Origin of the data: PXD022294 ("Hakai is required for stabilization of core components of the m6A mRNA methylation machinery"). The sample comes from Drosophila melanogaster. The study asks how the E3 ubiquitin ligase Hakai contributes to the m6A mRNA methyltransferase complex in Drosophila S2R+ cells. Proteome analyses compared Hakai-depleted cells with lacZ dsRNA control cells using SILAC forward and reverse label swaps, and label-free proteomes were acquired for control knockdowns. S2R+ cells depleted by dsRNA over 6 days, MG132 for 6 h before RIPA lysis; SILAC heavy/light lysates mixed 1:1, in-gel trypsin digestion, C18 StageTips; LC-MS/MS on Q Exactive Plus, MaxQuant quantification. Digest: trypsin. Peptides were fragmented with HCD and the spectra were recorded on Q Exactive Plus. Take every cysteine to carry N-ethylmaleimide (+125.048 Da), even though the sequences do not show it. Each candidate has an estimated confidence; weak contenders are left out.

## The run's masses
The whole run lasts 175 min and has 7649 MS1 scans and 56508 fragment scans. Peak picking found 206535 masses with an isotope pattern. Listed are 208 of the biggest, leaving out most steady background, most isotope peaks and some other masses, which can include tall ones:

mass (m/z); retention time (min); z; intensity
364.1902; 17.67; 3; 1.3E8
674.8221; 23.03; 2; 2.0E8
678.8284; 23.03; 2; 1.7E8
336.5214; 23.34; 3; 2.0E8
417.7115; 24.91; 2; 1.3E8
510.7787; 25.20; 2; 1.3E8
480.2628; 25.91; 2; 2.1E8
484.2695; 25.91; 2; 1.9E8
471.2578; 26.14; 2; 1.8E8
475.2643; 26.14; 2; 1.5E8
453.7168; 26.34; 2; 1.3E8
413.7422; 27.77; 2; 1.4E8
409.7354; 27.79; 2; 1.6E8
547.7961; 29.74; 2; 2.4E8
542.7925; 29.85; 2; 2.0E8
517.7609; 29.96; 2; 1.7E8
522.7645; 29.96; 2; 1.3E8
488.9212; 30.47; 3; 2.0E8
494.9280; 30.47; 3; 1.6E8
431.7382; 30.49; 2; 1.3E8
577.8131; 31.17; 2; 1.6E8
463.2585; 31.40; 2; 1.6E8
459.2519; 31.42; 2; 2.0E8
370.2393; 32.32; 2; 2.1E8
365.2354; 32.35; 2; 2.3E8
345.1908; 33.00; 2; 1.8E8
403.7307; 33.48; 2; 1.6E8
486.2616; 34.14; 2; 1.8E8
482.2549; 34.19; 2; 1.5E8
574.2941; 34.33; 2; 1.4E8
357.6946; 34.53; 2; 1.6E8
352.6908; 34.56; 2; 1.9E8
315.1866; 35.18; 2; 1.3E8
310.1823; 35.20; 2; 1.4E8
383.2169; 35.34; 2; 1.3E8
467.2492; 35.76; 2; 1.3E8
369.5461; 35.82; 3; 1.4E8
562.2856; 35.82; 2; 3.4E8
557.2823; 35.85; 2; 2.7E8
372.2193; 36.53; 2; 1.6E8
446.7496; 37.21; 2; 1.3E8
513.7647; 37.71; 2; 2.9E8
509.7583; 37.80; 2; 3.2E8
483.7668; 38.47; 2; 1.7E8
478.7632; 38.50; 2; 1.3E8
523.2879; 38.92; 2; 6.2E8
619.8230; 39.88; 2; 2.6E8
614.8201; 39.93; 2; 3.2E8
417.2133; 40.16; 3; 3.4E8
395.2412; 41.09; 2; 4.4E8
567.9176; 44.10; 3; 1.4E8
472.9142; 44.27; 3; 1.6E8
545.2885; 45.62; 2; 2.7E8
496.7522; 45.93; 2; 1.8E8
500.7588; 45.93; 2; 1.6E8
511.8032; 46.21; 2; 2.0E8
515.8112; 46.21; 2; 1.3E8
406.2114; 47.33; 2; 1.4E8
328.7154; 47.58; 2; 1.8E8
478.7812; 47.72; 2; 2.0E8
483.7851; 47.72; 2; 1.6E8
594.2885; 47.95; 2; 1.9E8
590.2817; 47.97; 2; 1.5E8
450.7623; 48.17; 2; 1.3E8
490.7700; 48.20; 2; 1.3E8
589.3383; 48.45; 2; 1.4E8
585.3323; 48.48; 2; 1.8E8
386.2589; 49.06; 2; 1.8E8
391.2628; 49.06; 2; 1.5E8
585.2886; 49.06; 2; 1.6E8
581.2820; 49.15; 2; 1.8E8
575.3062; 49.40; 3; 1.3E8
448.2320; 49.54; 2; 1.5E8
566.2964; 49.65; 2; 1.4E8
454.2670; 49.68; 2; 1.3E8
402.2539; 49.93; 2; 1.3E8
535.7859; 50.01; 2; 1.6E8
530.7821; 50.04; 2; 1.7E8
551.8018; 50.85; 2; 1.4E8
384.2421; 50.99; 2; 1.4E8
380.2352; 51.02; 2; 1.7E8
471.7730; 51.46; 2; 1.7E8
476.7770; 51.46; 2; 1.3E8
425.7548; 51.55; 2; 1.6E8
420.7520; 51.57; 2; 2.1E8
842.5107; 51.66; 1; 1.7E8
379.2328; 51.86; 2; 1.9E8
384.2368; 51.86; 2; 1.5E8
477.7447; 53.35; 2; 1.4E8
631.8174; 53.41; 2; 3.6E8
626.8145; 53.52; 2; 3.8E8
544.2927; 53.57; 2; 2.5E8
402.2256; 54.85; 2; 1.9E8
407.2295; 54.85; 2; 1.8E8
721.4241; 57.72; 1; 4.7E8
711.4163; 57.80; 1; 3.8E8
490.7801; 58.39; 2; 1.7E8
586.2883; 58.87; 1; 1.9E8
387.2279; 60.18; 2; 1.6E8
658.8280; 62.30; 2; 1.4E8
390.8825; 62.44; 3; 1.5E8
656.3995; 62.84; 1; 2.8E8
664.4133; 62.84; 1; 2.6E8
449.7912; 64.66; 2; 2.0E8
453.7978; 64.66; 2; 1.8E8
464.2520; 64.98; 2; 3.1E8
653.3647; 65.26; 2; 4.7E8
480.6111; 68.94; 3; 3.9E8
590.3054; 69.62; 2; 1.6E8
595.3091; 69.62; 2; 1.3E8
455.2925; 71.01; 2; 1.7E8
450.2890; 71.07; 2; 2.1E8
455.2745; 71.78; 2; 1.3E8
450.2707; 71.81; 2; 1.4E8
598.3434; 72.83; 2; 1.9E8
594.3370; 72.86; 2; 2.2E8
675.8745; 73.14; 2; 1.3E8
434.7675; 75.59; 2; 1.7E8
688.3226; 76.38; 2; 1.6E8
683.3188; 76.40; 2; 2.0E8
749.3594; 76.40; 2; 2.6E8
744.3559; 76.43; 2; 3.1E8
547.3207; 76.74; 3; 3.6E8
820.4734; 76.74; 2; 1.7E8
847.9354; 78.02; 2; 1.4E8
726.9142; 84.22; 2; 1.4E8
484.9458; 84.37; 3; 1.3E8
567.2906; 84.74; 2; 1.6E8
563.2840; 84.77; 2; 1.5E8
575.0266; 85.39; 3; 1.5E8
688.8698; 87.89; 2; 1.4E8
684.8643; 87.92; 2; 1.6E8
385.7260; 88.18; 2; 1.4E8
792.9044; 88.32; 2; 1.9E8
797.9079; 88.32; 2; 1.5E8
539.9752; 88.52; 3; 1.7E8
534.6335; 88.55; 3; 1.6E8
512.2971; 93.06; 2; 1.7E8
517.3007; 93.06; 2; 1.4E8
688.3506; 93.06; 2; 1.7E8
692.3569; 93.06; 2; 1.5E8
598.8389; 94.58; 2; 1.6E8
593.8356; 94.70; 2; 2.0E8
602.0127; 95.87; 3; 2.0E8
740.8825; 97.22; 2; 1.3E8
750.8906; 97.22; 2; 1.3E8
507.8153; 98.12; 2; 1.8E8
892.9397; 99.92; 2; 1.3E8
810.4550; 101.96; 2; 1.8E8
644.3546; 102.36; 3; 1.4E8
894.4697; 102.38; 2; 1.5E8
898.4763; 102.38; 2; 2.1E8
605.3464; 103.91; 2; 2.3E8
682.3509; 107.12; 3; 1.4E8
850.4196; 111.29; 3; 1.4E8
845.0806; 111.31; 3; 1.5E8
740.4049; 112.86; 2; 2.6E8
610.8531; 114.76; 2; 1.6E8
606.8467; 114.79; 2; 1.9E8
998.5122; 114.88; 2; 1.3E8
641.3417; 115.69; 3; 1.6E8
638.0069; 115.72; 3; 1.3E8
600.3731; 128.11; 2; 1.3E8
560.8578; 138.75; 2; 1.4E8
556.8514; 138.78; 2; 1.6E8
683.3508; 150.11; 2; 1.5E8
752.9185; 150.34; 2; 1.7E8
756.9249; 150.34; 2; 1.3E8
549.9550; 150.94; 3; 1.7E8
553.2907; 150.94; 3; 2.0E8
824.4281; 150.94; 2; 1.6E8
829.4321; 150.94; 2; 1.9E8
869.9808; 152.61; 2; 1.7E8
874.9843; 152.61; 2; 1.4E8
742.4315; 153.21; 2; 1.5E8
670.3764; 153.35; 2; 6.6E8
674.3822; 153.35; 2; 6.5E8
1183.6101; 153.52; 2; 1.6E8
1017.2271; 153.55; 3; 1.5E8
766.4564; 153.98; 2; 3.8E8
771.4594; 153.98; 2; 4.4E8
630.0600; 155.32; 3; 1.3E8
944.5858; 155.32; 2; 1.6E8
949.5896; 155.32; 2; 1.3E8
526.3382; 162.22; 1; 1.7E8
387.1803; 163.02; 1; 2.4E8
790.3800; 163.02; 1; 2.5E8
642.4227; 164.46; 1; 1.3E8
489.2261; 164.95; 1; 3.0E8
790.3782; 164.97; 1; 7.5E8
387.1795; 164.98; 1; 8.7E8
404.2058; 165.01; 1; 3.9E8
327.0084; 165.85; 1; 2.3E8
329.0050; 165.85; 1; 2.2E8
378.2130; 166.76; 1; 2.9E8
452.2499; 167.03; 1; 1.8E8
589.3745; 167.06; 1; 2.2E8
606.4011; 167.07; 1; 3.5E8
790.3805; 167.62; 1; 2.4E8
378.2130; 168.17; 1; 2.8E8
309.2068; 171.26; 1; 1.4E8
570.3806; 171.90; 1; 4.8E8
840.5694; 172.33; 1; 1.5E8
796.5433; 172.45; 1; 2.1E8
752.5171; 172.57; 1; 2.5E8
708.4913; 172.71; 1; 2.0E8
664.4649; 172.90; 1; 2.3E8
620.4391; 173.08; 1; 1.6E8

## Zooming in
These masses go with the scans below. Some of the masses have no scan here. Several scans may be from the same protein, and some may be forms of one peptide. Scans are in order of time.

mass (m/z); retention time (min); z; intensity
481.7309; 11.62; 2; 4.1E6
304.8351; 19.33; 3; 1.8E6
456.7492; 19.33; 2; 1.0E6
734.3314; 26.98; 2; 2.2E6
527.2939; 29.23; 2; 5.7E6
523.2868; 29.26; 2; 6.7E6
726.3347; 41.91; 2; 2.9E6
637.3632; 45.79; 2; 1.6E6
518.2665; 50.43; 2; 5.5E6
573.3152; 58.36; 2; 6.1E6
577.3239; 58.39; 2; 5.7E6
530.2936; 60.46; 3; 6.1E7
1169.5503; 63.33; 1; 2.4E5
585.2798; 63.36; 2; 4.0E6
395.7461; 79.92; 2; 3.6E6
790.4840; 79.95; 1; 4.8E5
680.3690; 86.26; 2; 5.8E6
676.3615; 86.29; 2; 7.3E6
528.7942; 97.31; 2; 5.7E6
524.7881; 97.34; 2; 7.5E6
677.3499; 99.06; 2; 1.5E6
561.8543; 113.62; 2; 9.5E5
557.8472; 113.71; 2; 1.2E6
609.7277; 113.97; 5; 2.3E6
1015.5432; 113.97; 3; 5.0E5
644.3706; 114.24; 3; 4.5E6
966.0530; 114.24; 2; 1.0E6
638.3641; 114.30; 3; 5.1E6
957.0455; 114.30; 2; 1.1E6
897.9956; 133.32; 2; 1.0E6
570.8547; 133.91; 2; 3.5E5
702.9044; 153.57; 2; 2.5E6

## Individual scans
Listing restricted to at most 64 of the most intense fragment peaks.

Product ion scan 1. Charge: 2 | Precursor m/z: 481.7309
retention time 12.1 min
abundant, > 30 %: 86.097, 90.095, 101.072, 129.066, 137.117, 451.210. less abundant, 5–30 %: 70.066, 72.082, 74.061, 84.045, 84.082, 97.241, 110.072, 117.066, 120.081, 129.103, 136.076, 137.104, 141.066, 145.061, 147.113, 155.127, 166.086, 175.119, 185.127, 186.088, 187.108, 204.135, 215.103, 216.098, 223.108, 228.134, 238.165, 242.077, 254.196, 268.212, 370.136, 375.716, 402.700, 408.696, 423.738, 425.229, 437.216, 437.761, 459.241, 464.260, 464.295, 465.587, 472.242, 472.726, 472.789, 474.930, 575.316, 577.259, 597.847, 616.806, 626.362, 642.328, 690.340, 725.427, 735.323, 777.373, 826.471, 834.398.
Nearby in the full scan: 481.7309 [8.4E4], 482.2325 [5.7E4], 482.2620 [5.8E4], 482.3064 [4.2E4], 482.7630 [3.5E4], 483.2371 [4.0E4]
Interpreted peaks: 147.113 y1 | 204.135 y2 | 575.316 y7 | 690.340 y8 | 777.373 y9 | 834.398 y10 | 129.066 b2 | 186.088 b3 | 129.103 y1-H2O | 187.108 y2-NH3 | 408.696 y10-H2O++ | 370.136 b5-H2O | 101.072 a2 | 472.726 precursor-H2O++ | 216.098 internal AGS | 228.134 internal GLG | 84.082 imm K-NH3 | 86.097 imm L/I
Potential peptides:
1) GAGSDGGSGLGK: near certain

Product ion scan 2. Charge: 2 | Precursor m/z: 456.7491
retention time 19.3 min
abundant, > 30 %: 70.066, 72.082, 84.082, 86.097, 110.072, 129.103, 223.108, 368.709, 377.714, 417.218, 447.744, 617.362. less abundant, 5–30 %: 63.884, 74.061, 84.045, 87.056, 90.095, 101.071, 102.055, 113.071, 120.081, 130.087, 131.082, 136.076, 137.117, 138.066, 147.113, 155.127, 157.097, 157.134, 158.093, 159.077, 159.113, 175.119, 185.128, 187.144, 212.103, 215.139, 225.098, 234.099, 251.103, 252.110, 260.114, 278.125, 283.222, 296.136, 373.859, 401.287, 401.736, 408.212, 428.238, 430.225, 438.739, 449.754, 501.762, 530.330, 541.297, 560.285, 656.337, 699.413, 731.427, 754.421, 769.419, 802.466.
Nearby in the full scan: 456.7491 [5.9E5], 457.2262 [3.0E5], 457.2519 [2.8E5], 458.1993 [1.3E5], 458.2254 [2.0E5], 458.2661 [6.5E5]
Interpreted peaks: 175.119 y1 | 401.287 y3 | 530.330 y4 | 617.362 y5 | 754.421 y6 | 377.714 y6++ | 428.238 y7++ | 159.077 b2 | 296.136 b3 | 158.093 y1-NH3 | 368.709 y6-H2O++ | 278.125 b3-H2O | 131.082 a2 | 447.744 precursor-H2O++ | 74.061 imm T | 84.045 imm E-H2O | 86.097 imm L/I | 102.055 imm E | 110.072 imm H
Potential peptides:
1) GTHSELLR: near certain

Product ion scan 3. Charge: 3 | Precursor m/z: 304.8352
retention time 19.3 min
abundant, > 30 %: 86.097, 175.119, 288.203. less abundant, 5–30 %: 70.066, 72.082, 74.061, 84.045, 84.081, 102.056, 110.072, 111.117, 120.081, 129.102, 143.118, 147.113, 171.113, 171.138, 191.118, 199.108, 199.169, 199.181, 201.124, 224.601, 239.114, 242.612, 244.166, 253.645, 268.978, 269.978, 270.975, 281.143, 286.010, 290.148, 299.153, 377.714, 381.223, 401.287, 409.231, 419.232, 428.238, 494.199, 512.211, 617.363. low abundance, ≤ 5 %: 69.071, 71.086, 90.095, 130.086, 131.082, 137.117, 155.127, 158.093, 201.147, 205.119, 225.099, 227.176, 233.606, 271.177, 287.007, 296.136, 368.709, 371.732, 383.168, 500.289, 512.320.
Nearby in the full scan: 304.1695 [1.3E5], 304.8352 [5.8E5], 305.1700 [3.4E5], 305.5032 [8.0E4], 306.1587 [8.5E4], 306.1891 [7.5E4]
The same neutral mass as scan 2, in a different charge state and at about the same time. Shared peaks include scan 2's b3, y1, y3, y5, y6++ and y7++.
Interpreted peaks: 175.119 y1 | 288.203 y2 | 401.287 y3 | 201.147 y3++ | 617.363 y5 | 377.714 y6++ | 428.238 y7++ | 296.136 b3 | 383.168 b4 | 512.211 b5 | 158.093 y1-NH3 | 271.177 y2-NH3 | 512.320 y4-H2O | 368.709 y6-H2O++ | 419.232 y7-H2O++ | 494.199 b5-H2O | 131.082 a2 | 199.181 internal LL-CO | 225.099 internal HS | 227.176 internal LL | 239.114 internal TH | 74.061 imm T | 84.045 imm E-H2O | 86.097 imm L/I | 102.056 imm E | 110.072 imm H
Potential peptides:
1) GTHSELLR: near certain

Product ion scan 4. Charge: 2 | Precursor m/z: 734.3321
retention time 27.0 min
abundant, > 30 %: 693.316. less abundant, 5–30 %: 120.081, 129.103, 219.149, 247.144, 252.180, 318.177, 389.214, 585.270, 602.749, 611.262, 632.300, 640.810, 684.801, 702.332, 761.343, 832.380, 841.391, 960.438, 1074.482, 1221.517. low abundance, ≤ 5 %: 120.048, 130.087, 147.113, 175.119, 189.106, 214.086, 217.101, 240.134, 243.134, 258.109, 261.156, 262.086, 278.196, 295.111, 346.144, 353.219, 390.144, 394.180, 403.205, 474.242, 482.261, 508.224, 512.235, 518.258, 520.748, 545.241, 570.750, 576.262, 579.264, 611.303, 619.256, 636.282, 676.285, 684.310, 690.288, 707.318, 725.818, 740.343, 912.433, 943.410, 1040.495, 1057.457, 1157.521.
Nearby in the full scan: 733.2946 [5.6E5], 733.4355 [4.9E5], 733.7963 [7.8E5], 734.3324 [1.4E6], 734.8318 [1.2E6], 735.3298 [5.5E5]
Interpreted peaks: 147.113 y1 | 261.156 y2 | 318.177 y3 | 389.214 y4 | 518.258 y5 | 632.300 y6 | 761.343 y7 | 832.380 y8 | 960.438 y9 | 1074.482 y10 | 1221.517 y11 | 611.262 y11++ | 684.801 y12++ | 247.144 b2 | 394.180 b3 | 508.224 b4 | 636.282 b5 | 707.318 b6 | 129.103 y1-H2O | 130.087 y1-NH3 | 943.410 y9-NH3 | 1057.457 y10-NH3 | 1157.521 y11-CH4SO | 579.264 y11-CH4SO++ | 602.749 y11-NH3++ | 676.285 y12-NH3++ | 619.256 b5-NH3 | 690.288 b6-NH3 | 219.149 a2 | 702.332 precursor-CH4SO++ | 725.818 precursor-NH3++ | 258.109 internal EAG | 262.086 internal M[+15.9949]N | 295.111 internal FM[+15.9949] | 390.144 internal M[+15.9949]NQ | 120.081 imm F
Potential peptides:
1) VFM[+15.9949]NQAENEAGNK: near certain

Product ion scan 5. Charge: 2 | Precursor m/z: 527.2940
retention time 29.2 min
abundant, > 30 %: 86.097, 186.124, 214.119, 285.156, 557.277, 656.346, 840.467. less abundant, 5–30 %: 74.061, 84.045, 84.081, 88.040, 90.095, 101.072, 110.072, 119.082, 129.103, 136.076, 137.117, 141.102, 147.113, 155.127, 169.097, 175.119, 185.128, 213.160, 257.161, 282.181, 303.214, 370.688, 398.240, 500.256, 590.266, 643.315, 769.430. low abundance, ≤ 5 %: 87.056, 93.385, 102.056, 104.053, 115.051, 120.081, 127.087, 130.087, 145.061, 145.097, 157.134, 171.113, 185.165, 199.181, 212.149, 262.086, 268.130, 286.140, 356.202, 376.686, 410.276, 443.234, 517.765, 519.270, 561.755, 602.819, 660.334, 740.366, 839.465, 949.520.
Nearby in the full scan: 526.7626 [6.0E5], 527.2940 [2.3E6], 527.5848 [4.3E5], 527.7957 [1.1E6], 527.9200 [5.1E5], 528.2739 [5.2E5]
Interpreted peaks: 155.127 y1 | 212.149 y2 | 356.202 y4 | 443.234 y5 | 500.256 y6 | 557.277 y7 | 656.346 y8 | 769.430 y9 | 840.467 y10 | 214.119 b2 | 285.156 b3 | 398.240 b4 | 137.117 y1-H2O | 268.130 b3-NH3 | 87.056 a1 | 186.124 a2 | 257.161 a3 | 115.051 internal GG | 145.061 internal GS | 157.134 internal AI-CO | 171.113 internal VA | 185.128 internal AI | 185.165 internal IV-CO | 213.160 internal IV | 86.097 imm L/I
Potential peptides:
1) NVAIVGGSGSGK[+8.0142]: near certain

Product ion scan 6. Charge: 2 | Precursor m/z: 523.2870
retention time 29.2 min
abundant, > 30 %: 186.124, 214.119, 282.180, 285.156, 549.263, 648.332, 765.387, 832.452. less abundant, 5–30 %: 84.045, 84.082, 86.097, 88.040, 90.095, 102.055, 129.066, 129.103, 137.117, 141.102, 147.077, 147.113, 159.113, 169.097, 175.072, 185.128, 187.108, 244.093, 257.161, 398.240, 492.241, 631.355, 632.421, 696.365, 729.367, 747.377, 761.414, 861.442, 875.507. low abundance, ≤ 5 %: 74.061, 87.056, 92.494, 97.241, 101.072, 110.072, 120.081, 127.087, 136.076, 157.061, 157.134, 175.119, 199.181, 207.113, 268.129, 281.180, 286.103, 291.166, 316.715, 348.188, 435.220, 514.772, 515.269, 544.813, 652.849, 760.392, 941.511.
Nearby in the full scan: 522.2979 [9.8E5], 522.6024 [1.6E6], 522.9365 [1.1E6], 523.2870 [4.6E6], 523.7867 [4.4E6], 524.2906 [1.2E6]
Relative to scan 5, this peptide measures about 8.01 Da lighter. The peaks in common include that scan's b2, b3 and b4. Moved by the same mass: that scan's y1 to 147.113, y4 to 348.188, y5 to 435.220, y6 to 492.241, y7 to 549.263.
Interpreted peaks: 147.113 y1 | 291.166 y3 | 348.188 y4 | 435.220 y5 | 492.241 y6 | 549.263 y7 | 648.332 y8 | 761.414 y9 | 832.452 y10 | 214.119 b2 | 285.156 b3 | 398.240 b4 | 129.103 y1-H2O | 187.108 y2-NH3 | 268.129 b3-NH3 | 87.056 a1 | 186.124 a2 | 257.161 a3 | 514.772 precursor-NH3++ | 157.134 internal AI-CO | 185.128 internal AI | 84.082 imm K-NH3 | 86.097 imm L/I
Potential peptides:
1) NVAIVGGSGSGK: near certain

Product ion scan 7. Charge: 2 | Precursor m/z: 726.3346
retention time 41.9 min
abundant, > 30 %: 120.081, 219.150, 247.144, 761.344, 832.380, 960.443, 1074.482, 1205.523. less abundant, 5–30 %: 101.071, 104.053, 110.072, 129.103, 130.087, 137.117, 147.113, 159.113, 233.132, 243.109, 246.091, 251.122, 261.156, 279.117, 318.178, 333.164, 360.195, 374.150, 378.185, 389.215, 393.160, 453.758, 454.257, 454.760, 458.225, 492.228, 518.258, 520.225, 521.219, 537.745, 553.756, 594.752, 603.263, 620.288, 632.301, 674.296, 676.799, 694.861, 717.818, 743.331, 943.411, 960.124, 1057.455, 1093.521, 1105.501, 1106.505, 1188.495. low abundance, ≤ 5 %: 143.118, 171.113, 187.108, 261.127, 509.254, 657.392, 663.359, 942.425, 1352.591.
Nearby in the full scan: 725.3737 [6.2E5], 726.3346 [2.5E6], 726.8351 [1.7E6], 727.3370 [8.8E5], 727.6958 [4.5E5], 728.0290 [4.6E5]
Against scan 4, the neutral mass is about 15.99 Da lighter. Recurring here: that scan's y3, y4, y5, y6, y7, y8, y9 and y10. Shifted by that mass, divided by the ion's charge: that scan's b3 to 378.185, b4 to 492.228, b5 to 620.288, y11 to 1205.523, y11++ to 603.263.
Interpreted peaks: 147.113 y1 | 261.156 y2 | 318.178 y3 | 389.215 y4 | 518.258 y5 | 632.301 y6 | 761.344 y7 | 832.380 y8 | 960.443 y9 | 1074.482 y10 | 537.745 y10++ | 1205.523 y11 | 603.263 y11++ | 1352.591 y12 | 676.799 y12++ | 247.144 b2 | 378.185 b3 | 492.228 b4 | 620.288 b5 | 129.103 y1-H2O | 130.087 y1-NH3 | 743.331 y7-H2O | 942.425 y9-H2O | 943.411 y9-NH3 | 1057.455 y10-NH3 | 1188.495 y11-NH3 | 594.752 y11-NH3++ | 674.296 b6-NH3 | 219.150 a2 | 717.818 precursor-NH3++ | 243.109 internal NQ | 246.091 internal MN | 251.122 internal FM-CO | 279.117 internal FM | 374.150 internal MNQ | 393.160 internal FMN | 521.219 internal FMNQ | 101.071 imm Q | 104.053 imm M | 120.081 imm F
Potential peptides:
1) VFMNQAENEAGNK: near certain

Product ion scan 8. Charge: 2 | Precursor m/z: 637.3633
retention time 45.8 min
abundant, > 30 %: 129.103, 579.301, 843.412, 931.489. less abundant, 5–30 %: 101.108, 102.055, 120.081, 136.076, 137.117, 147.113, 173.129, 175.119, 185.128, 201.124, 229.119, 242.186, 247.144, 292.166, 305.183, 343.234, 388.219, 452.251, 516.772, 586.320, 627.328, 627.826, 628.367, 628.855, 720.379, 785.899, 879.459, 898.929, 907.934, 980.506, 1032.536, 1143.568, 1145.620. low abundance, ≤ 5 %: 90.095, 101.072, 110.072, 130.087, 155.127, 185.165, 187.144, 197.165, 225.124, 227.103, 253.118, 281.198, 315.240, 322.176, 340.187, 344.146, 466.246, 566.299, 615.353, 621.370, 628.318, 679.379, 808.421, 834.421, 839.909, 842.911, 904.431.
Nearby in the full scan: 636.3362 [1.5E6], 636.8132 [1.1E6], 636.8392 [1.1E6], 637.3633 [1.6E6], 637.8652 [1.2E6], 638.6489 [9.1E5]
Interpreted peaks: 147.113 y1 | 388.219 y4 | 586.320 y6 | 931.489 y9 | 466.246 y9++ | 1032.536 y10 | 516.772 y10++ | 1145.620 y11 | 242.186 b2 | 343.234 b3 | 129.103 y1-H2O | 130.087 y1-NH3 | 101.108 a1 | 315.240 a3 | 120.081 imm F
Potential peptides:
1) KITPFTPTPGSK: near certain
Likely also present: KYTAEQVFGTK, 2+, precursor 636.34. Ions: 292.166 b2 | 305.183 y3 | 452.251 y4 | 679.379 y6 | 808.421 y7 | 879.459 y8 | 980.506 y9 | 1143.568 y10

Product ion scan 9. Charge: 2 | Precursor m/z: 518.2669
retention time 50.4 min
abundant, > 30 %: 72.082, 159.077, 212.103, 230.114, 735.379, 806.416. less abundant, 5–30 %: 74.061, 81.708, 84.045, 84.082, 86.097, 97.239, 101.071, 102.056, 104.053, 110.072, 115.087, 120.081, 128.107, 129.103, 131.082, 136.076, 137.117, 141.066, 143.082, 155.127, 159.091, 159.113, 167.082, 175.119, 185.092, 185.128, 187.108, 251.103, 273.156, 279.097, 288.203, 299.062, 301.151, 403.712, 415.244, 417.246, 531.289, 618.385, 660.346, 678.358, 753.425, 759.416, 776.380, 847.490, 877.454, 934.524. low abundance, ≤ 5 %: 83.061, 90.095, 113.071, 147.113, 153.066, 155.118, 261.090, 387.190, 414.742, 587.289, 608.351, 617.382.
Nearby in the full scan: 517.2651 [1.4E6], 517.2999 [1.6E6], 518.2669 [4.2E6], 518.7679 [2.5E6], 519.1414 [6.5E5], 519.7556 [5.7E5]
Interpreted peaks: 175.119 y1 | 288.203 y2 | 417.246 y3 | 531.289 y4 | 678.358 y5 | 735.379 y6 | 806.416 y7 | 403.712 y7++ | 877.454 y8 | 159.077 b2 | 230.114 b3 | 301.151 b4 | 660.346 y5-H2O | 141.066 b2-H2O | 212.103 b3-H2O | 131.082 a2 | 273.156 a4 | 115.087 internal AA-CO | 143.082 internal AA | 84.045 imm E-H2O | 86.097 imm L/I | 102.056 imm E | 120.081 imm F
Potential peptides:
1) ASAAGFNELR: near certain

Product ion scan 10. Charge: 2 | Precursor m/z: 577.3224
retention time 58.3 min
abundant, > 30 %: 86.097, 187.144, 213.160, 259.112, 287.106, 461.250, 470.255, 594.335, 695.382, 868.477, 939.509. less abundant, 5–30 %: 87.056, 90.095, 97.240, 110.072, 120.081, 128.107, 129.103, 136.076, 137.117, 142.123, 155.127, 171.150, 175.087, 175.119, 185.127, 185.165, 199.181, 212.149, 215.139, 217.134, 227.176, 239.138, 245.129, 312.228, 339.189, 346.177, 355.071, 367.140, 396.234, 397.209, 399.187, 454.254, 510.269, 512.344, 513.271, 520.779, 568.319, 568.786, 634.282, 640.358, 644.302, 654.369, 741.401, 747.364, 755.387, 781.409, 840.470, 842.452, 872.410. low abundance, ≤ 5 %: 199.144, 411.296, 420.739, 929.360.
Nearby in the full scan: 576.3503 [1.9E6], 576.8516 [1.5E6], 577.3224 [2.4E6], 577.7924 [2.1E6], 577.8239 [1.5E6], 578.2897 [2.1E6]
Interpreted peaks: 155.127 y1 | 396.234 y4 | 594.335 y6 | 695.382 y7 | 842.452 y8 | 939.509 y9 | 470.255 y9++ | 520.779 y10++ | 215.139 b2 | 137.117 y1-H2O | 339.189 y7-H2O++ | 461.250 y9-H2O++ | 187.144 a2 | 568.319 precursor-H2O++ | 217.134 internal PF-CO | 245.129 internal PF | 346.177 internal TPF | 397.209 internal TPTP | 86.097 imm L/I | 120.081 imm F
Potential peptides:
1) ITPFTPTPGSK[+8.0142]: near certain

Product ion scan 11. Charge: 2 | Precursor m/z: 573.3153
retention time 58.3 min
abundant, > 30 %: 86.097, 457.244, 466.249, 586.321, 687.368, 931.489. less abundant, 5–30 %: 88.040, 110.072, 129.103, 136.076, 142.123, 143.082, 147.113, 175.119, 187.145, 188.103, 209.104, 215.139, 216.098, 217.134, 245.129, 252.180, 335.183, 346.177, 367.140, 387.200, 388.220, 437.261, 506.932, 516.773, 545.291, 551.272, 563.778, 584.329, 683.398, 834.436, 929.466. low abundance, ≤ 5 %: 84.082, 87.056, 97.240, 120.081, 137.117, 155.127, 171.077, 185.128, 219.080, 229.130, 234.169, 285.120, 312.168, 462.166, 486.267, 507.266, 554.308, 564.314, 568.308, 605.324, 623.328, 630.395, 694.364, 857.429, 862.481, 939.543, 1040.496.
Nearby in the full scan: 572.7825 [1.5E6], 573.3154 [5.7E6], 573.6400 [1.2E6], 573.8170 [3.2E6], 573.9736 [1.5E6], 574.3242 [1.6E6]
Against scan 10, this peptide measures about 8.01 Da lighter. The peaks in common include scan 10's b2. Moved by the same mass: that scan's y1 to 147.113, y4 to 388.220, y6 to 586.321, y7 to 687.368, y8 to 834.436.
Interpreted peaks: 147.113 y1 | 388.220 y4 | 586.321 y6 | 687.368 y7 | 834.436 y8 | 931.489 y9 | 466.249 y9++ | 516.773 y10++ | 215.139 b2 | 129.103 y1-H2O | 568.308 y6-H2O | 335.183 y7-H2O++ | 457.244 y9-H2O++ | 187.145 a2 | 564.314 precursor-H2O++ | 217.134 internal PF-CO | 245.129 internal PF | 346.177 internal TPF | 84.082 imm K-NH3 | 86.097 imm L/I | 120.081 imm F
Potential peptides:
1) ITPFTPTPGSK: near certain

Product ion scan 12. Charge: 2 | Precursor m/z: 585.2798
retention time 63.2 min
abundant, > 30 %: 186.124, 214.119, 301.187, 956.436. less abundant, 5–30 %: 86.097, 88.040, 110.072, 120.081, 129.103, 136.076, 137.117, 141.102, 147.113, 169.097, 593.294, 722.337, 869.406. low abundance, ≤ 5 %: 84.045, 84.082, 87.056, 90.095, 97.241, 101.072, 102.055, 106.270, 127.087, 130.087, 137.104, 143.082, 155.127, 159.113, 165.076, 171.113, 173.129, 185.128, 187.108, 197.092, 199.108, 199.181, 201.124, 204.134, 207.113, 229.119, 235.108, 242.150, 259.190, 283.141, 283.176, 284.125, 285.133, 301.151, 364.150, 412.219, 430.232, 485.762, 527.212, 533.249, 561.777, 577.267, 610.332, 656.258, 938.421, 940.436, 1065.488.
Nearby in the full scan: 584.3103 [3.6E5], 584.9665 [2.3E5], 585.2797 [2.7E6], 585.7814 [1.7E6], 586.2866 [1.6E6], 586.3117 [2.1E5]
Interpreted peaks: 147.113 y1 | 204.134 y2 | 301.187 y3 | 430.232 y4 | 593.294 y5 | 722.337 y6 | 869.406 y7 | 956.436 y8 | 214.119 b2 | 301.151 b3 | 577.267 b5 | 129.103 y1-H2O | 130.087 y1-NH3 | 187.108 y2-NH3 | 283.176 y3-H2O | 412.219 y4-H2O | 938.421 y8-H2O | 197.092 b2-NH3 | 283.141 b3-H2O | 284.125 b3-NH3 | 87.056 a1 | 186.124 a2 | 207.113 internal SF-CO | 235.108 internal SF | 364.150 internal SFE | 527.212 internal SFEY | 84.045 imm E-H2O | 84.082 imm K-NH3 | 102.055 imm E | 120.081 imm F | 136.076 imm Y
Potential peptides:
1) NVSFEYEPGK: near certain

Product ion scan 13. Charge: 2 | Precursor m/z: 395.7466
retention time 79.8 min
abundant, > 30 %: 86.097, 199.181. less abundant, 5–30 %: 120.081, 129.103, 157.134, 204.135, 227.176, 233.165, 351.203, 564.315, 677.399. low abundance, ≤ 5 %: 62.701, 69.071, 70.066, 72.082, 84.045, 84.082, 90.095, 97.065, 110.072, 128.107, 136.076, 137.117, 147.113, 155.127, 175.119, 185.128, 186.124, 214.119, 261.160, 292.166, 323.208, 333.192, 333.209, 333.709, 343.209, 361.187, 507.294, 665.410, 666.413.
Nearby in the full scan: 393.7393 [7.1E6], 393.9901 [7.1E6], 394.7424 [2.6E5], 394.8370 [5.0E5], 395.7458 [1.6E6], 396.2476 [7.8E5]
Interpreted peaks: 147.113 y1 | 204.135 y2 | 351.203 y3 | 507.294 y5 | 564.315 y6 | 677.399 y7 | 227.176 b2 | 129.103 y1-H2O | 186.124 y2-H2O | 333.192 y3-H2O | 323.208 b4-H2O | 199.181 a2 | 214.119 internal GGV | 361.187 internal GGVF | 72.082 imm V | 84.082 imm K-NH3 | 86.097 imm L/I | 120.081 imm F
Potential peptides:
1) LLGGVFGK: near certain

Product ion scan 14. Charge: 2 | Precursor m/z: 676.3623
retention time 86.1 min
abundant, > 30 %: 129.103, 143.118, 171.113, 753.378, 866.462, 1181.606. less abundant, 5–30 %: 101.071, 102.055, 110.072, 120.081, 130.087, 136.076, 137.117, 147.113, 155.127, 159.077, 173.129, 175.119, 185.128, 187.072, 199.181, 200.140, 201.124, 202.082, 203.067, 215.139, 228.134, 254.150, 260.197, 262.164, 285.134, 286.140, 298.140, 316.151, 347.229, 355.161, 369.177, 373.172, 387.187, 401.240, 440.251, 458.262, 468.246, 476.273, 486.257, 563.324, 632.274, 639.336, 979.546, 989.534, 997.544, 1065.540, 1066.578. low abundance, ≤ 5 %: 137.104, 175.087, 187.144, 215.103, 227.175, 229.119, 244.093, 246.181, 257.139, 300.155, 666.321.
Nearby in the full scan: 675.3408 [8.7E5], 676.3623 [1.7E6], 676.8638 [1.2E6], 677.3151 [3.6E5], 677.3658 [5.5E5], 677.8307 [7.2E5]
Interpreted peaks: 147.113 y1 | 246.181 y2 | 347.229 y3 | 476.273 y4 | 639.336 y5 | 753.378 y6 | 866.462 y7 | 979.546 y8 | 1066.578 y9 | 1181.606 y10 | 171.113 b2 | 286.140 b3 | 373.172 b4 | 486.257 b5 | 129.103 y1-H2O | 130.087 y1-NH3 | 458.262 y4-H2O | 355.161 b4-H2O | 468.246 b5-H2O | 143.118 a2 | 173.129 internal SL-CO | 199.181 internal LI-CO | 200.140 internal IN-CO | 201.124 internal SL | 203.067 internal DS | 215.103 internal VD | 227.175 internal LI | 228.134 internal IN | 298.140 internal DSL-H2O | 316.151 internal DSL | 102.055 imm E | 136.076 imm Y
Potential peptides:
1) AVDSLINYETVK: near certain

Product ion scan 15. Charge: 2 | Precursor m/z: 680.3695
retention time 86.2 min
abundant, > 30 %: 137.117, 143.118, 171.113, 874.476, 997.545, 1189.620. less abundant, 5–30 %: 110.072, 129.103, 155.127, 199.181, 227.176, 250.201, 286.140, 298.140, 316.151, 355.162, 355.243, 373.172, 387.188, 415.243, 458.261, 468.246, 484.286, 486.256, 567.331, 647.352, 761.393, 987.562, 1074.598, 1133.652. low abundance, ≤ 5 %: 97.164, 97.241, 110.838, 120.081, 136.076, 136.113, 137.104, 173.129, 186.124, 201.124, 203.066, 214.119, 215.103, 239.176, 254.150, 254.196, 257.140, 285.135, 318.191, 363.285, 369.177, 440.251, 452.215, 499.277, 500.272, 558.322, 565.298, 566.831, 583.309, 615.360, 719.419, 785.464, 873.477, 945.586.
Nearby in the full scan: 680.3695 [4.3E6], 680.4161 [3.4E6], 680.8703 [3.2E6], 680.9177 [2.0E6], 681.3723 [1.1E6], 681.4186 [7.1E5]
Relative to scan 14, the neutral mass is about 8.01 Da heavier. Recurring here: scan 14's b2, b3, b4 and b5. Moved by the same mass: scan 14's y1 to 155.127, y2 to 254.196, y3 to 355.243, y4 to 484.286, y5 to 647.352.
Interpreted peaks: 155.127 y1 | 254.196 y2 | 355.243 y3 | 484.286 y4 | 647.352 y5 | 761.393 y6 | 874.476 y7 | 987.562 y8 | 1074.598 y9 | 1189.620 y10 | 171.113 b2 | 286.140 b3 | 373.172 b4 | 486.256 b5 | 137.117 y1-H2O | 355.162 b4-H2O | 468.246 b5-H2O | 143.118 a2 | 458.261 a5 | 173.129 internal SL-CO | 199.181 internal LI-CO | 201.124 internal SL | 203.066 internal DS | 215.103 internal VD | 227.176 internal LI | 298.140 internal DSL-H2O | 316.151 internal DSL | 136.076 imm Y
Potential peptides:
1) AVDSLINYETVK[+8.0142]: near certain

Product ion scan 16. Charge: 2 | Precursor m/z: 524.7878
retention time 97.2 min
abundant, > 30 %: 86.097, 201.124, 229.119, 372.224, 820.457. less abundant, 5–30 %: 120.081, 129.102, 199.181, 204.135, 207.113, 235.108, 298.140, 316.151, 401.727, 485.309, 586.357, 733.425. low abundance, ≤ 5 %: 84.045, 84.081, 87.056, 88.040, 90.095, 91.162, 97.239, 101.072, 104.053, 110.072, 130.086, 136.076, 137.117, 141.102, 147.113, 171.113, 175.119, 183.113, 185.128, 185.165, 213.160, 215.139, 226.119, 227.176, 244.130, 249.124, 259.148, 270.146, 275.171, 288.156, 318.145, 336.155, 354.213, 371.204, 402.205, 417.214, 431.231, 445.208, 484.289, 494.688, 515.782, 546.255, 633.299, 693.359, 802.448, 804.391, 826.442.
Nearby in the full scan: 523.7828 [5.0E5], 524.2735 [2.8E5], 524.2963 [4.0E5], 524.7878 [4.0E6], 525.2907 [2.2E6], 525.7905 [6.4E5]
Interpreted peaks: 147.113 y1 | 204.135 y2 | 275.171 y3 | 372.224 y4 | 485.309 y5 | 586.357 y6 | 733.425 y7 | 820.457 y8 | 229.119 b2 | 316.151 b3 | 129.102 y1-H2O | 130.086 y1-NH3 | 354.213 y4-H2O | 802.448 y8-H2O | 401.727 y8-H2O++ | 298.140 b3-H2O | 445.208 b4-H2O | 546.255 b5-H2O | 88.040 a1 | 201.124 a2 | 288.156 a3 | 515.782 precursor-H2O++ | 207.113 internal SF-CO | 215.139 internal TI | 226.119 internal PAG | 235.108 internal SF | 249.124 internal FT | 318.145 internal SFT-H2O | 336.155 internal SFT | 84.081 imm K-NH3 | 86.097 imm L/I | 120.081 imm F
Potential peptides:
1) DLSFTIPAGK: near certain

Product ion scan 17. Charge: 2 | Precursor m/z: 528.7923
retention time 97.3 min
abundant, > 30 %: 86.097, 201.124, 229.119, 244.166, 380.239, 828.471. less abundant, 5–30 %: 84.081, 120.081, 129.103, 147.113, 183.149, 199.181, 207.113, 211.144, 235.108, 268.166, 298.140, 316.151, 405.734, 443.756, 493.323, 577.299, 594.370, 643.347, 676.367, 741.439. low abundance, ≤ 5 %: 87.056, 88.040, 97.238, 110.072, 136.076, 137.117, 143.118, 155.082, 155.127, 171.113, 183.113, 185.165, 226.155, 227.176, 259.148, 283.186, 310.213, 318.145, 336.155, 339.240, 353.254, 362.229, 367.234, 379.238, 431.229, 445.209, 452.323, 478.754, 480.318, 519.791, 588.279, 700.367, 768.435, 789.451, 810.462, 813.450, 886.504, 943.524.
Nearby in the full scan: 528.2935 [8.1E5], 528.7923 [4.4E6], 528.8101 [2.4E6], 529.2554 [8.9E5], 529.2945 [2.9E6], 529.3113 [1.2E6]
Relative to scan 16, this peptide measures about 8.01 Da heavier. Shared peaks include that scan's b2 and b3. Moved by the same mass: that scan's y1 to 155.127, y3 to 283.186, y4 to 380.239, y5 to 493.323, y6 to 594.370.
Interpreted peaks: 155.127 y1 | 283.186 y3 | 380.239 y4 | 493.323 y5 | 594.370 y6 | 741.439 y7 | 828.471 y8 | 229.119 b2 | 316.151 b3 | 137.117 y1-H2O | 362.229 y4-H2O | 810.462 y8-H2O | 405.734 y8-H2O++ | 298.140 b3-H2O | 445.209 b4-H2O | 88.040 a1 | 201.124 a2 | 519.791 precursor-H2O++ | 183.149 internal IP-CO | 207.113 internal SF-CO | 211.144 internal IP | 235.108 internal SF | 318.145 internal SFT-H2O | 336.155 internal SFT | 86.097 imm L/I | 120.081 imm F
Potential peptides:
1) DLSFTIPAGK[+8.0142]: very likely

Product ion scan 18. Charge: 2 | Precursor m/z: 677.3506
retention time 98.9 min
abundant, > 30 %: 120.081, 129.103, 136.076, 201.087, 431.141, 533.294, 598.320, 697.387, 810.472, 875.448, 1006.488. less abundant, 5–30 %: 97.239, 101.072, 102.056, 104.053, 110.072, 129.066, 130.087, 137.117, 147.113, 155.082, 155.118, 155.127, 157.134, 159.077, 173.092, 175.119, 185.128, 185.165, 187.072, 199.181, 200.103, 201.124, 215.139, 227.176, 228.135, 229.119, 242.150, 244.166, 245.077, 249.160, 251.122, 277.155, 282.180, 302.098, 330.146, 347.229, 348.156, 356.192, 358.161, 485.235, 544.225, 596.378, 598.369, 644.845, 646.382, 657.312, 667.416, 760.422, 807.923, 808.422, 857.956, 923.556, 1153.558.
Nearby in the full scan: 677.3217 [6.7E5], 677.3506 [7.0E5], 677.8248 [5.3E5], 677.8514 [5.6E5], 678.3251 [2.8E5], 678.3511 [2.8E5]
Interpreted peaks: 185.128 y1 | 242.150 y2 | 356.192 y3 | 485.235 y4 | 598.320 y5 | 697.387 y6 | 810.472 y7 | 923.556 y8 | 187.072 b2 | 302.098 b3 | 431.141 b4 | 544.225 b5 | 657.312 b6 | 159.077 a2 | 358.161 internal DEI | 102.056 imm E
Potential peptides:
1) DADEILVLENGR[+10.0083]: near certain

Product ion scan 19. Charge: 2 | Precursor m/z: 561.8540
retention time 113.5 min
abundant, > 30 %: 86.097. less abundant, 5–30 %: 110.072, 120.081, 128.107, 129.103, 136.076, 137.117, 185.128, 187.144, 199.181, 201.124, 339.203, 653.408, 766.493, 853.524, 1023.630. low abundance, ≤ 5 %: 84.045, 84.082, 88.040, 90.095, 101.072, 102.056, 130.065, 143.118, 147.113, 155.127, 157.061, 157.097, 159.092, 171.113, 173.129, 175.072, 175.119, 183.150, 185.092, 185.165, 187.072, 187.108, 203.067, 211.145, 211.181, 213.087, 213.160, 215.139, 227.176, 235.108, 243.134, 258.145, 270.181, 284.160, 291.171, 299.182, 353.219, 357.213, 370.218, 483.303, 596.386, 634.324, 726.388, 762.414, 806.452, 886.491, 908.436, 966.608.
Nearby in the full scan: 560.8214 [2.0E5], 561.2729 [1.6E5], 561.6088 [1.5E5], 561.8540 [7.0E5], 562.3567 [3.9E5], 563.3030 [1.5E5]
Interpreted peaks: 155.127 y1 | 299.182 y3 | 370.218 y4 | 483.303 y5 | 596.386 y6 | 653.408 y7 | 766.493 y8 | 853.524 y9 | 966.608 y10 | 1023.630 y11 | 157.097 b2 | 270.181 b3 | 357.213 b4 | 137.117 y1-H2O | 339.203 b4-H2O | 129.103 a2 | 143.118 internal GI-CO | 171.113 internal GI | 173.129 internal IS-CO | 185.128 internal LA | 199.181 internal LL-CO | 201.124 internal IS | 227.176 internal LL | 258.145 internal GIS | 86.097 imm L/I
Potential peptides:
1) VGISLGLLAGSK[+8.0142]: near certain

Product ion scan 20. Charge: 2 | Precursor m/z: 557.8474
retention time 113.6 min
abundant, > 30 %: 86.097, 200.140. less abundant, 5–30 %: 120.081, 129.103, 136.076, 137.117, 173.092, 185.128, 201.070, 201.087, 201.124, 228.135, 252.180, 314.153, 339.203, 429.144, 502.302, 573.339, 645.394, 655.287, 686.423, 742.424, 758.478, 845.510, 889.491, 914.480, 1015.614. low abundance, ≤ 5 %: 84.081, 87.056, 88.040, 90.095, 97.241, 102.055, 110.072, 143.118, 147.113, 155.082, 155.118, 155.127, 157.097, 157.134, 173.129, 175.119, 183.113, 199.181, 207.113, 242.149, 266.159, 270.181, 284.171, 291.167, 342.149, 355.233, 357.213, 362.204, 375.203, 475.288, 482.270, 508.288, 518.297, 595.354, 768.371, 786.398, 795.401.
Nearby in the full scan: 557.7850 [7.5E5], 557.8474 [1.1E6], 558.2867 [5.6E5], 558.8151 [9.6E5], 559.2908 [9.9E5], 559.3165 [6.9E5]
Relative to scan 19, the neutral mass is about 8.01 Da lighter. The peaks in common include scan 19's b2, b3 and b4. Shifted by that mass: that scan's y1 to 147.113, y3 to 291.167, y4 to 362.204, y5 to 475.288, y7 to 645.394.
Interpreted peaks: 147.113 y1 | 291.167 y3 | 362.204 y4 | 475.288 y5 | 645.394 y7 | 758.478 y8 | 845.510 y9 | 1015.614 y11 | 157.097 b2 | 270.181 b3 | 357.213 b4 | 339.203 b4-H2O | 129.103 a2 | 242.149 internal LAG | 355.233 internal GLLA | 84.081 imm K-NH3 | 86.097 imm L/I
Potential peptides:
1) VGISLGLLAGSK: near certain

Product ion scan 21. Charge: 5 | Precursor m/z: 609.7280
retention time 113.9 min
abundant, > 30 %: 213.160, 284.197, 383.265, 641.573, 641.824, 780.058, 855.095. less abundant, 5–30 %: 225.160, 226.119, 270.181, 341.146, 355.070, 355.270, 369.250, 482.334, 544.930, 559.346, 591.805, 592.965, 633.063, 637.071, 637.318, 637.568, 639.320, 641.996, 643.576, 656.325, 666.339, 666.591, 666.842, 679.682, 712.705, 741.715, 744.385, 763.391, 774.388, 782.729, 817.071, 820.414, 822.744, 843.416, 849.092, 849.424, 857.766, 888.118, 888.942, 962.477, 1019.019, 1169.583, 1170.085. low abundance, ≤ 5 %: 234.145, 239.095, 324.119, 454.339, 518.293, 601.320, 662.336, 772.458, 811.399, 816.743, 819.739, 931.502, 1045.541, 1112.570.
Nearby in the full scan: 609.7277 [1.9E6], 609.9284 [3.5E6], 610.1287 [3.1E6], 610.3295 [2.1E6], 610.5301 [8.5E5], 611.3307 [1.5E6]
Interpreted peaks: 234.145 y2 | 518.293 y5 | 931.502 y8 | 1045.541 y9 | 591.805 y10++ | 656.325 y11++ | 763.391 y13++ | 820.414 y14++ | 888.942 y15++ | 592.965 y15+++ | 962.477 y16++ | 1019.019 y17++ | 679.682 y17+++ | 712.705 y18+++ | 741.715 y19+++ | 1169.583 y20++ | 780.058 y20+++ | 822.744 y21+++ | 855.095 y22+++ | 888.118 y23+++ | 213.160 b2 | 284.197 b3 | 383.265 b4 | 482.334 b5 | 355.270 a4 | 454.339 a5 | 226.119 internal PQ | 270.181 internal AVV | 341.146 internal PQD | 1170.085 y20++ 13C
Potential peptides:
1) VIAVVPQDSVLFHNTIEHNIHYGNLSK: near certain

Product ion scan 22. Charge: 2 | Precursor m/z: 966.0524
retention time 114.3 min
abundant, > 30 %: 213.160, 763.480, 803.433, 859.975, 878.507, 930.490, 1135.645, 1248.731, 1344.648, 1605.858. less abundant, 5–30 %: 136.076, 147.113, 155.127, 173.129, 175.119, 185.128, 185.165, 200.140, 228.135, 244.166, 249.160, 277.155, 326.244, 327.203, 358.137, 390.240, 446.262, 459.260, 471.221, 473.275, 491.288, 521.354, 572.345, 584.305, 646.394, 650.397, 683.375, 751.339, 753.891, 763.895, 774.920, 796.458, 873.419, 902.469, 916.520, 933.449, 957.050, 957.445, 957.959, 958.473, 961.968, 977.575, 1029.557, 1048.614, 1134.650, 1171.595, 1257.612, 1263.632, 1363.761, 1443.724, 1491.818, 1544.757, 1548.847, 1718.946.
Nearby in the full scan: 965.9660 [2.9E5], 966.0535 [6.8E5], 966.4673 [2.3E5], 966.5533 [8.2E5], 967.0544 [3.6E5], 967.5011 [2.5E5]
Interpreted peaks: 155.127 y1 | 521.354 y4 | 650.397 y5 | 763.480 y6 | 878.507 y7 | 977.575 y8 | 1048.614 y9 | 1135.645 y10 | 1248.731 y11 | 1363.761 y12 | 1491.818 y13 | 1548.847 y14 | 774.920 y14++ | 1605.858 y15 | 803.433 y15++ | 1718.946 y16 | 859.975 y16++ | 916.520 y17++ | 213.160 b2 | 326.244 b3 | 683.375 b7 | 796.458 b8 | 185.165 a2 | 957.050 precursor-H2O++ | 228.135 internal IGG | 358.137 internal GGQD
Potential peptides:
1) VLIGGQDISAVDLESLR[+10.0083]K[+8.0142]: near certain

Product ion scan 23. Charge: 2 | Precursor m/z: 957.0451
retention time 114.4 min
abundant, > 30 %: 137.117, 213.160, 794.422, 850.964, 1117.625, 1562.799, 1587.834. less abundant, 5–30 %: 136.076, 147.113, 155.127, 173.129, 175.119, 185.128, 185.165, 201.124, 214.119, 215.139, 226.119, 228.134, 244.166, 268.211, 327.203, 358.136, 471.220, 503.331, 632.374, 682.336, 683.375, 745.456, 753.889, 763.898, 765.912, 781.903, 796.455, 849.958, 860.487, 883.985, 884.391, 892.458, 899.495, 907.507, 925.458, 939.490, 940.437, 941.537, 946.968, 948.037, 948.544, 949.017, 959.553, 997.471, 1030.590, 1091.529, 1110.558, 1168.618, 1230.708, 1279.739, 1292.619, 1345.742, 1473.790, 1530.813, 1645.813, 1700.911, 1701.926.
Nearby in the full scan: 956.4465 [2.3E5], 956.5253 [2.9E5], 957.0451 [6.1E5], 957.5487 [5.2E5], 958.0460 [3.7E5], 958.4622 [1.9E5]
Against scan 22, the neutral mass is about 18.01 Da lighter. Recurring here: scan 22's b2, b7 and b8. Shifted by that mass: that scan's y4 to 503.331, y5 to 632.374, y6 to 745.456, y7 to 860.487, y8 to 959.553.
Interpreted peaks: 147.113 y1 | 503.331 y4 | 632.374 y5 | 745.456 y6 | 860.487 y7 | 959.553 y8 | 1030.590 y9 | 1117.625 y10 | 1230.708 y11 | 1345.742 y12 | 1473.790 y13 | 1530.813 y14 | 765.912 y14++ | 1587.834 y15 | 794.422 y15++ | 1700.911 y16 | 850.964 y16++ | 907.507 y17++ | 213.160 b2 | 683.375 b7 | 796.455 b8 | 1168.618 b12 | 883.985 b17++ | 941.537 y8-H2O | 185.165 a2 | 948.037 precursor-H2O++ | 173.129 internal IS-CO | 201.124 internal IS | 228.134 internal IGG | 358.136 internal GGQD | 948.544 precursor-H2O++ 13C | 1701.926 y16 13C
Potential peptides:
1) VLIGGQDISAVDLESLRK: near certain

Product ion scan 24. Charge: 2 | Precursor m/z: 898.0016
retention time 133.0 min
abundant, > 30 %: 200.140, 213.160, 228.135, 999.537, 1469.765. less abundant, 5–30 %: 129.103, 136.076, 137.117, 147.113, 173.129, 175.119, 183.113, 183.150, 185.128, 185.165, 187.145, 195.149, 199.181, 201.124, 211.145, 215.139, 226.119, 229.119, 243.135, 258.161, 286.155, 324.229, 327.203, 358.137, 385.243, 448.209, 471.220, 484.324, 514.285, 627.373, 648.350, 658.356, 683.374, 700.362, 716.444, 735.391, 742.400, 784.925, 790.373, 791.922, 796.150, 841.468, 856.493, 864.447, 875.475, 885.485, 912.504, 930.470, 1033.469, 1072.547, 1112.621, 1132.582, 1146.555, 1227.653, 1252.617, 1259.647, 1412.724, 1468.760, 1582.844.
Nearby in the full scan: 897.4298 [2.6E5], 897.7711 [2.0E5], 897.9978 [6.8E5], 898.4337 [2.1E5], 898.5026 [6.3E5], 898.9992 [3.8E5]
Relative to scan 23, this peptide measures about 118.09 Da lighter. The peaks in common include that scan's b2 and b7. Moved by the same mass: that scan's y4 to 385.243 (y3 here), y5 to 514.285 (y4 here), y6 to 627.373 (y5 here), y7 to 742.400 (y6 here), y8 to 841.468 (y7 here).
Interpreted peaks: 185.128 y1 | 385.243 y3 | 514.285 y4 | 627.373 y5 | 742.400 y6 | 841.468 y7 | 912.504 y8 | 999.537 y9 | 1112.621 y10 | 1227.653 y11 | 1412.724 y13 | 1582.844 y15 | 791.922 y15++ | 213.160 b2 | 683.374 b7 | 195.149 b2-H2O | 185.165 a2 | 173.129 internal IS-CO | 183.113 internal IS-H2O | 201.124 internal IS | 215.139 internal LE-CO | 228.135 internal IGG | 229.119 internal DI | 243.135 internal LE | 358.137 internal GGQD
Potential peptides:
1) VLIGGQDISAVDLESLR[+10.0083]: near certain

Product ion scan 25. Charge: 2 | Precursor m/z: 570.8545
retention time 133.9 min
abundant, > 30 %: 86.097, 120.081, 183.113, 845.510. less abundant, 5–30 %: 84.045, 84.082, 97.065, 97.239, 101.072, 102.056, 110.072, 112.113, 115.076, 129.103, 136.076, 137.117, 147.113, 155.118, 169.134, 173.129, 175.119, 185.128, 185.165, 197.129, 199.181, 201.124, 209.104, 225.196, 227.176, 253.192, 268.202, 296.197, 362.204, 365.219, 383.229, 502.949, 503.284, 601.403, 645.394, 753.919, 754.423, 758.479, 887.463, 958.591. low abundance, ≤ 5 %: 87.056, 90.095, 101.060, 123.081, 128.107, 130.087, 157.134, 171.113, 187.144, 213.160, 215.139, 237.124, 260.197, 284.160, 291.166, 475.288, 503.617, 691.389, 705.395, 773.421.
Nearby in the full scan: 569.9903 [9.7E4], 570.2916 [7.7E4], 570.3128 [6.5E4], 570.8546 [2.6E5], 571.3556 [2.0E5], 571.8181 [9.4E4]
Against scan 20, the neutral mass is about 26.01 Da heavier. The peaks in common include scan 20's y1, y3, y4, y5, y7, y8 and y9. Shifted by that mass: that scan's b2 to 183.113, b3 to 296.197, b4 to 383.229.
Interpreted peaks: 147.113 y1 | 291.166 y3 | 362.204 y4 | 475.288 y5 | 645.394 y7 | 758.479 y8 | 845.510 y9 | 958.591 y10 | 183.113 b2 | 296.197 b3 | 383.229 b4 | 129.103 y1-H2O | 130.087 y1-NH3 | 365.219 b4-H2O | 155.118 a2 | 268.202 a3 | 157.134 internal LA-CO | 171.113 internal GI | 173.129 internal IS-CO | 185.128 internal LA | 199.181 internal LL-CO | 201.124 internal IS | 227.176 internal LL | 84.082 imm K-NH3 | 86.097 imm L/I
Potential peptides:
1) [+26.0157]-VGISLGLLAGSK: very likely

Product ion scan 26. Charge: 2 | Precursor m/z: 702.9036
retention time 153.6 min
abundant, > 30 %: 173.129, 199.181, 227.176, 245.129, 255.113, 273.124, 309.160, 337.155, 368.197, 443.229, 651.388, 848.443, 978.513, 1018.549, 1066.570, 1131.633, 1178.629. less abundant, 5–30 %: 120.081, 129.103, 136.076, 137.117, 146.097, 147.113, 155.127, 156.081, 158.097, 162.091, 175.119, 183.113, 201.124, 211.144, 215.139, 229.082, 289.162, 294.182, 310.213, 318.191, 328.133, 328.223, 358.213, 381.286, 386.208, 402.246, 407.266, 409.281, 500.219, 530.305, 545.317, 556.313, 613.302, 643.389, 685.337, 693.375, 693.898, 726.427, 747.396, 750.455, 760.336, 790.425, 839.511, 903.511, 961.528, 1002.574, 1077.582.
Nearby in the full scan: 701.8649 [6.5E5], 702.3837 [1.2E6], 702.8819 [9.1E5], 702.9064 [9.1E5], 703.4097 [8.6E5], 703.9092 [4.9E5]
Interpreted peaks: 147.113 y1 | 294.182 y2 | 407.266 y3 | 651.388 y5 | 750.455 y6 | 978.513 y7 | 1077.582 y8 | 1178.629 y9 | 227.176 b2 | 328.223 b3 | 129.103 y1-H2O | 310.213 b3-H2O | 409.281 b4-H2O | 199.181 a2 | 693.898 precursor-H2O++ | 358.213 internal PFL | 120.081 imm F
Potential peptides:
1) LLTVCVPFLFK: near certain

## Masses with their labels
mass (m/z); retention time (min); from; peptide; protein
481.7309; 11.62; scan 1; GAGSDGGSGLGK; ABCB7-RB
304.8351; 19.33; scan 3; GTHSELLR; ABCB7-RB
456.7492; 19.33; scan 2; GTHSELLR; ABCB7-RB
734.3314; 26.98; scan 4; VFM[+15.9949]NQAENEAGNK; ABCB7-RB
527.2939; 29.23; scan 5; NVAIVGGSGSGK[+8.0142]; ABCB7-RB
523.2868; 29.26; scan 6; NVAIVGGSGSGK; ABCB7-RB
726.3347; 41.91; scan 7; VFMNQAENEAGNK; ABCB7-RB
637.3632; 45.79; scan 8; KITPFTPTPGSK; ABCB7-RB
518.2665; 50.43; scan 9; ASAAGFNELR; ABCB7-RB
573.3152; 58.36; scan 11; ITPFTPTPGSK; ABCB7-RB
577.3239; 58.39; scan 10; ITPFTPTPGSK[+8.0142]; ABCB7-RB
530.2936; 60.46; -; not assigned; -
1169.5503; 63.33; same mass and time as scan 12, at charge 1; NVSFEYEPGK; ABCB7-RB
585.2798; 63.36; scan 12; NVSFEYEPGK; ABCB7-RB
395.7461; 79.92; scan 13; LLGGVFGK; ABCB7-RB
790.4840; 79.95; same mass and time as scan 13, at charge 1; LLGGVFGK; ABCB7-RB
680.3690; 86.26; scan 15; AVDSLINYETVK[+8.0142]; ABCB7-RB
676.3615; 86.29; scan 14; AVDSLINYETVK; ABCB7-RB
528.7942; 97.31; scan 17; DLSFTIPAGK[+8.0142]; ABCB7-RB
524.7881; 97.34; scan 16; DLSFTIPAGK; ABCB7-RB
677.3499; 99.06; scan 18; DADEILVLENGR[+10.0083]; ABCB7-RB
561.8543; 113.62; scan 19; VGISLGLLAGSK[+8.0142]; ABCB7-RB
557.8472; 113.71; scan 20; VGISLGLLAGSK; ABCB7-RB
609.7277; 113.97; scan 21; VIAVVPQDSVLFHNTIEHNIHYGNLSK; ABCB7-RB
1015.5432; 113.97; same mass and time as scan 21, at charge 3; VIAVVPQDSVLFHNTIEHNIHYGNLSK; ABCB7-RB
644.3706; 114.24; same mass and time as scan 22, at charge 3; VLIGGQDISAVDLESLR[+10.0083]K[+8.0142]; ABCB7-RB
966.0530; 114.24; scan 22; VLIGGQDISAVDLESLR[+10.0083]K[+8.0142]; ABCB7-RB
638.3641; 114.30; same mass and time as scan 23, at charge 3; VLIGGQDISAVDLESLRK; ABCB7-RB
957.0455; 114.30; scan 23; VLIGGQDISAVDLESLRK; ABCB7-RB
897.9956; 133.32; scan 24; VLIGGQDISAVDLESLR[+10.0083]; ABCB7-RB
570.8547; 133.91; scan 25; [+26.0157]-VGISLGLLAGSK; ABCB7-RB
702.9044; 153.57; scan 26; LLTVCVPFLFK; ABCB7-RB

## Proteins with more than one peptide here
- Scans 1, 2, 3, 4, 5, 6, 7, 8, 9, 10, 11, 12, 13, 14, 15, 16, 17, 18, 19, 20, 21, 22, 23, 24, 25 and 26: 17 peptides of Iron-sulfur clusters transporter ABCB7, mitochondrial (ABCB7-RB, E6PBW9). These scans cover residues 59-78, 82-93, 124-146, 180-189, 299-323, 455-464, 469-490, 508-552, 651-662 and 667-674 of its 709 residues.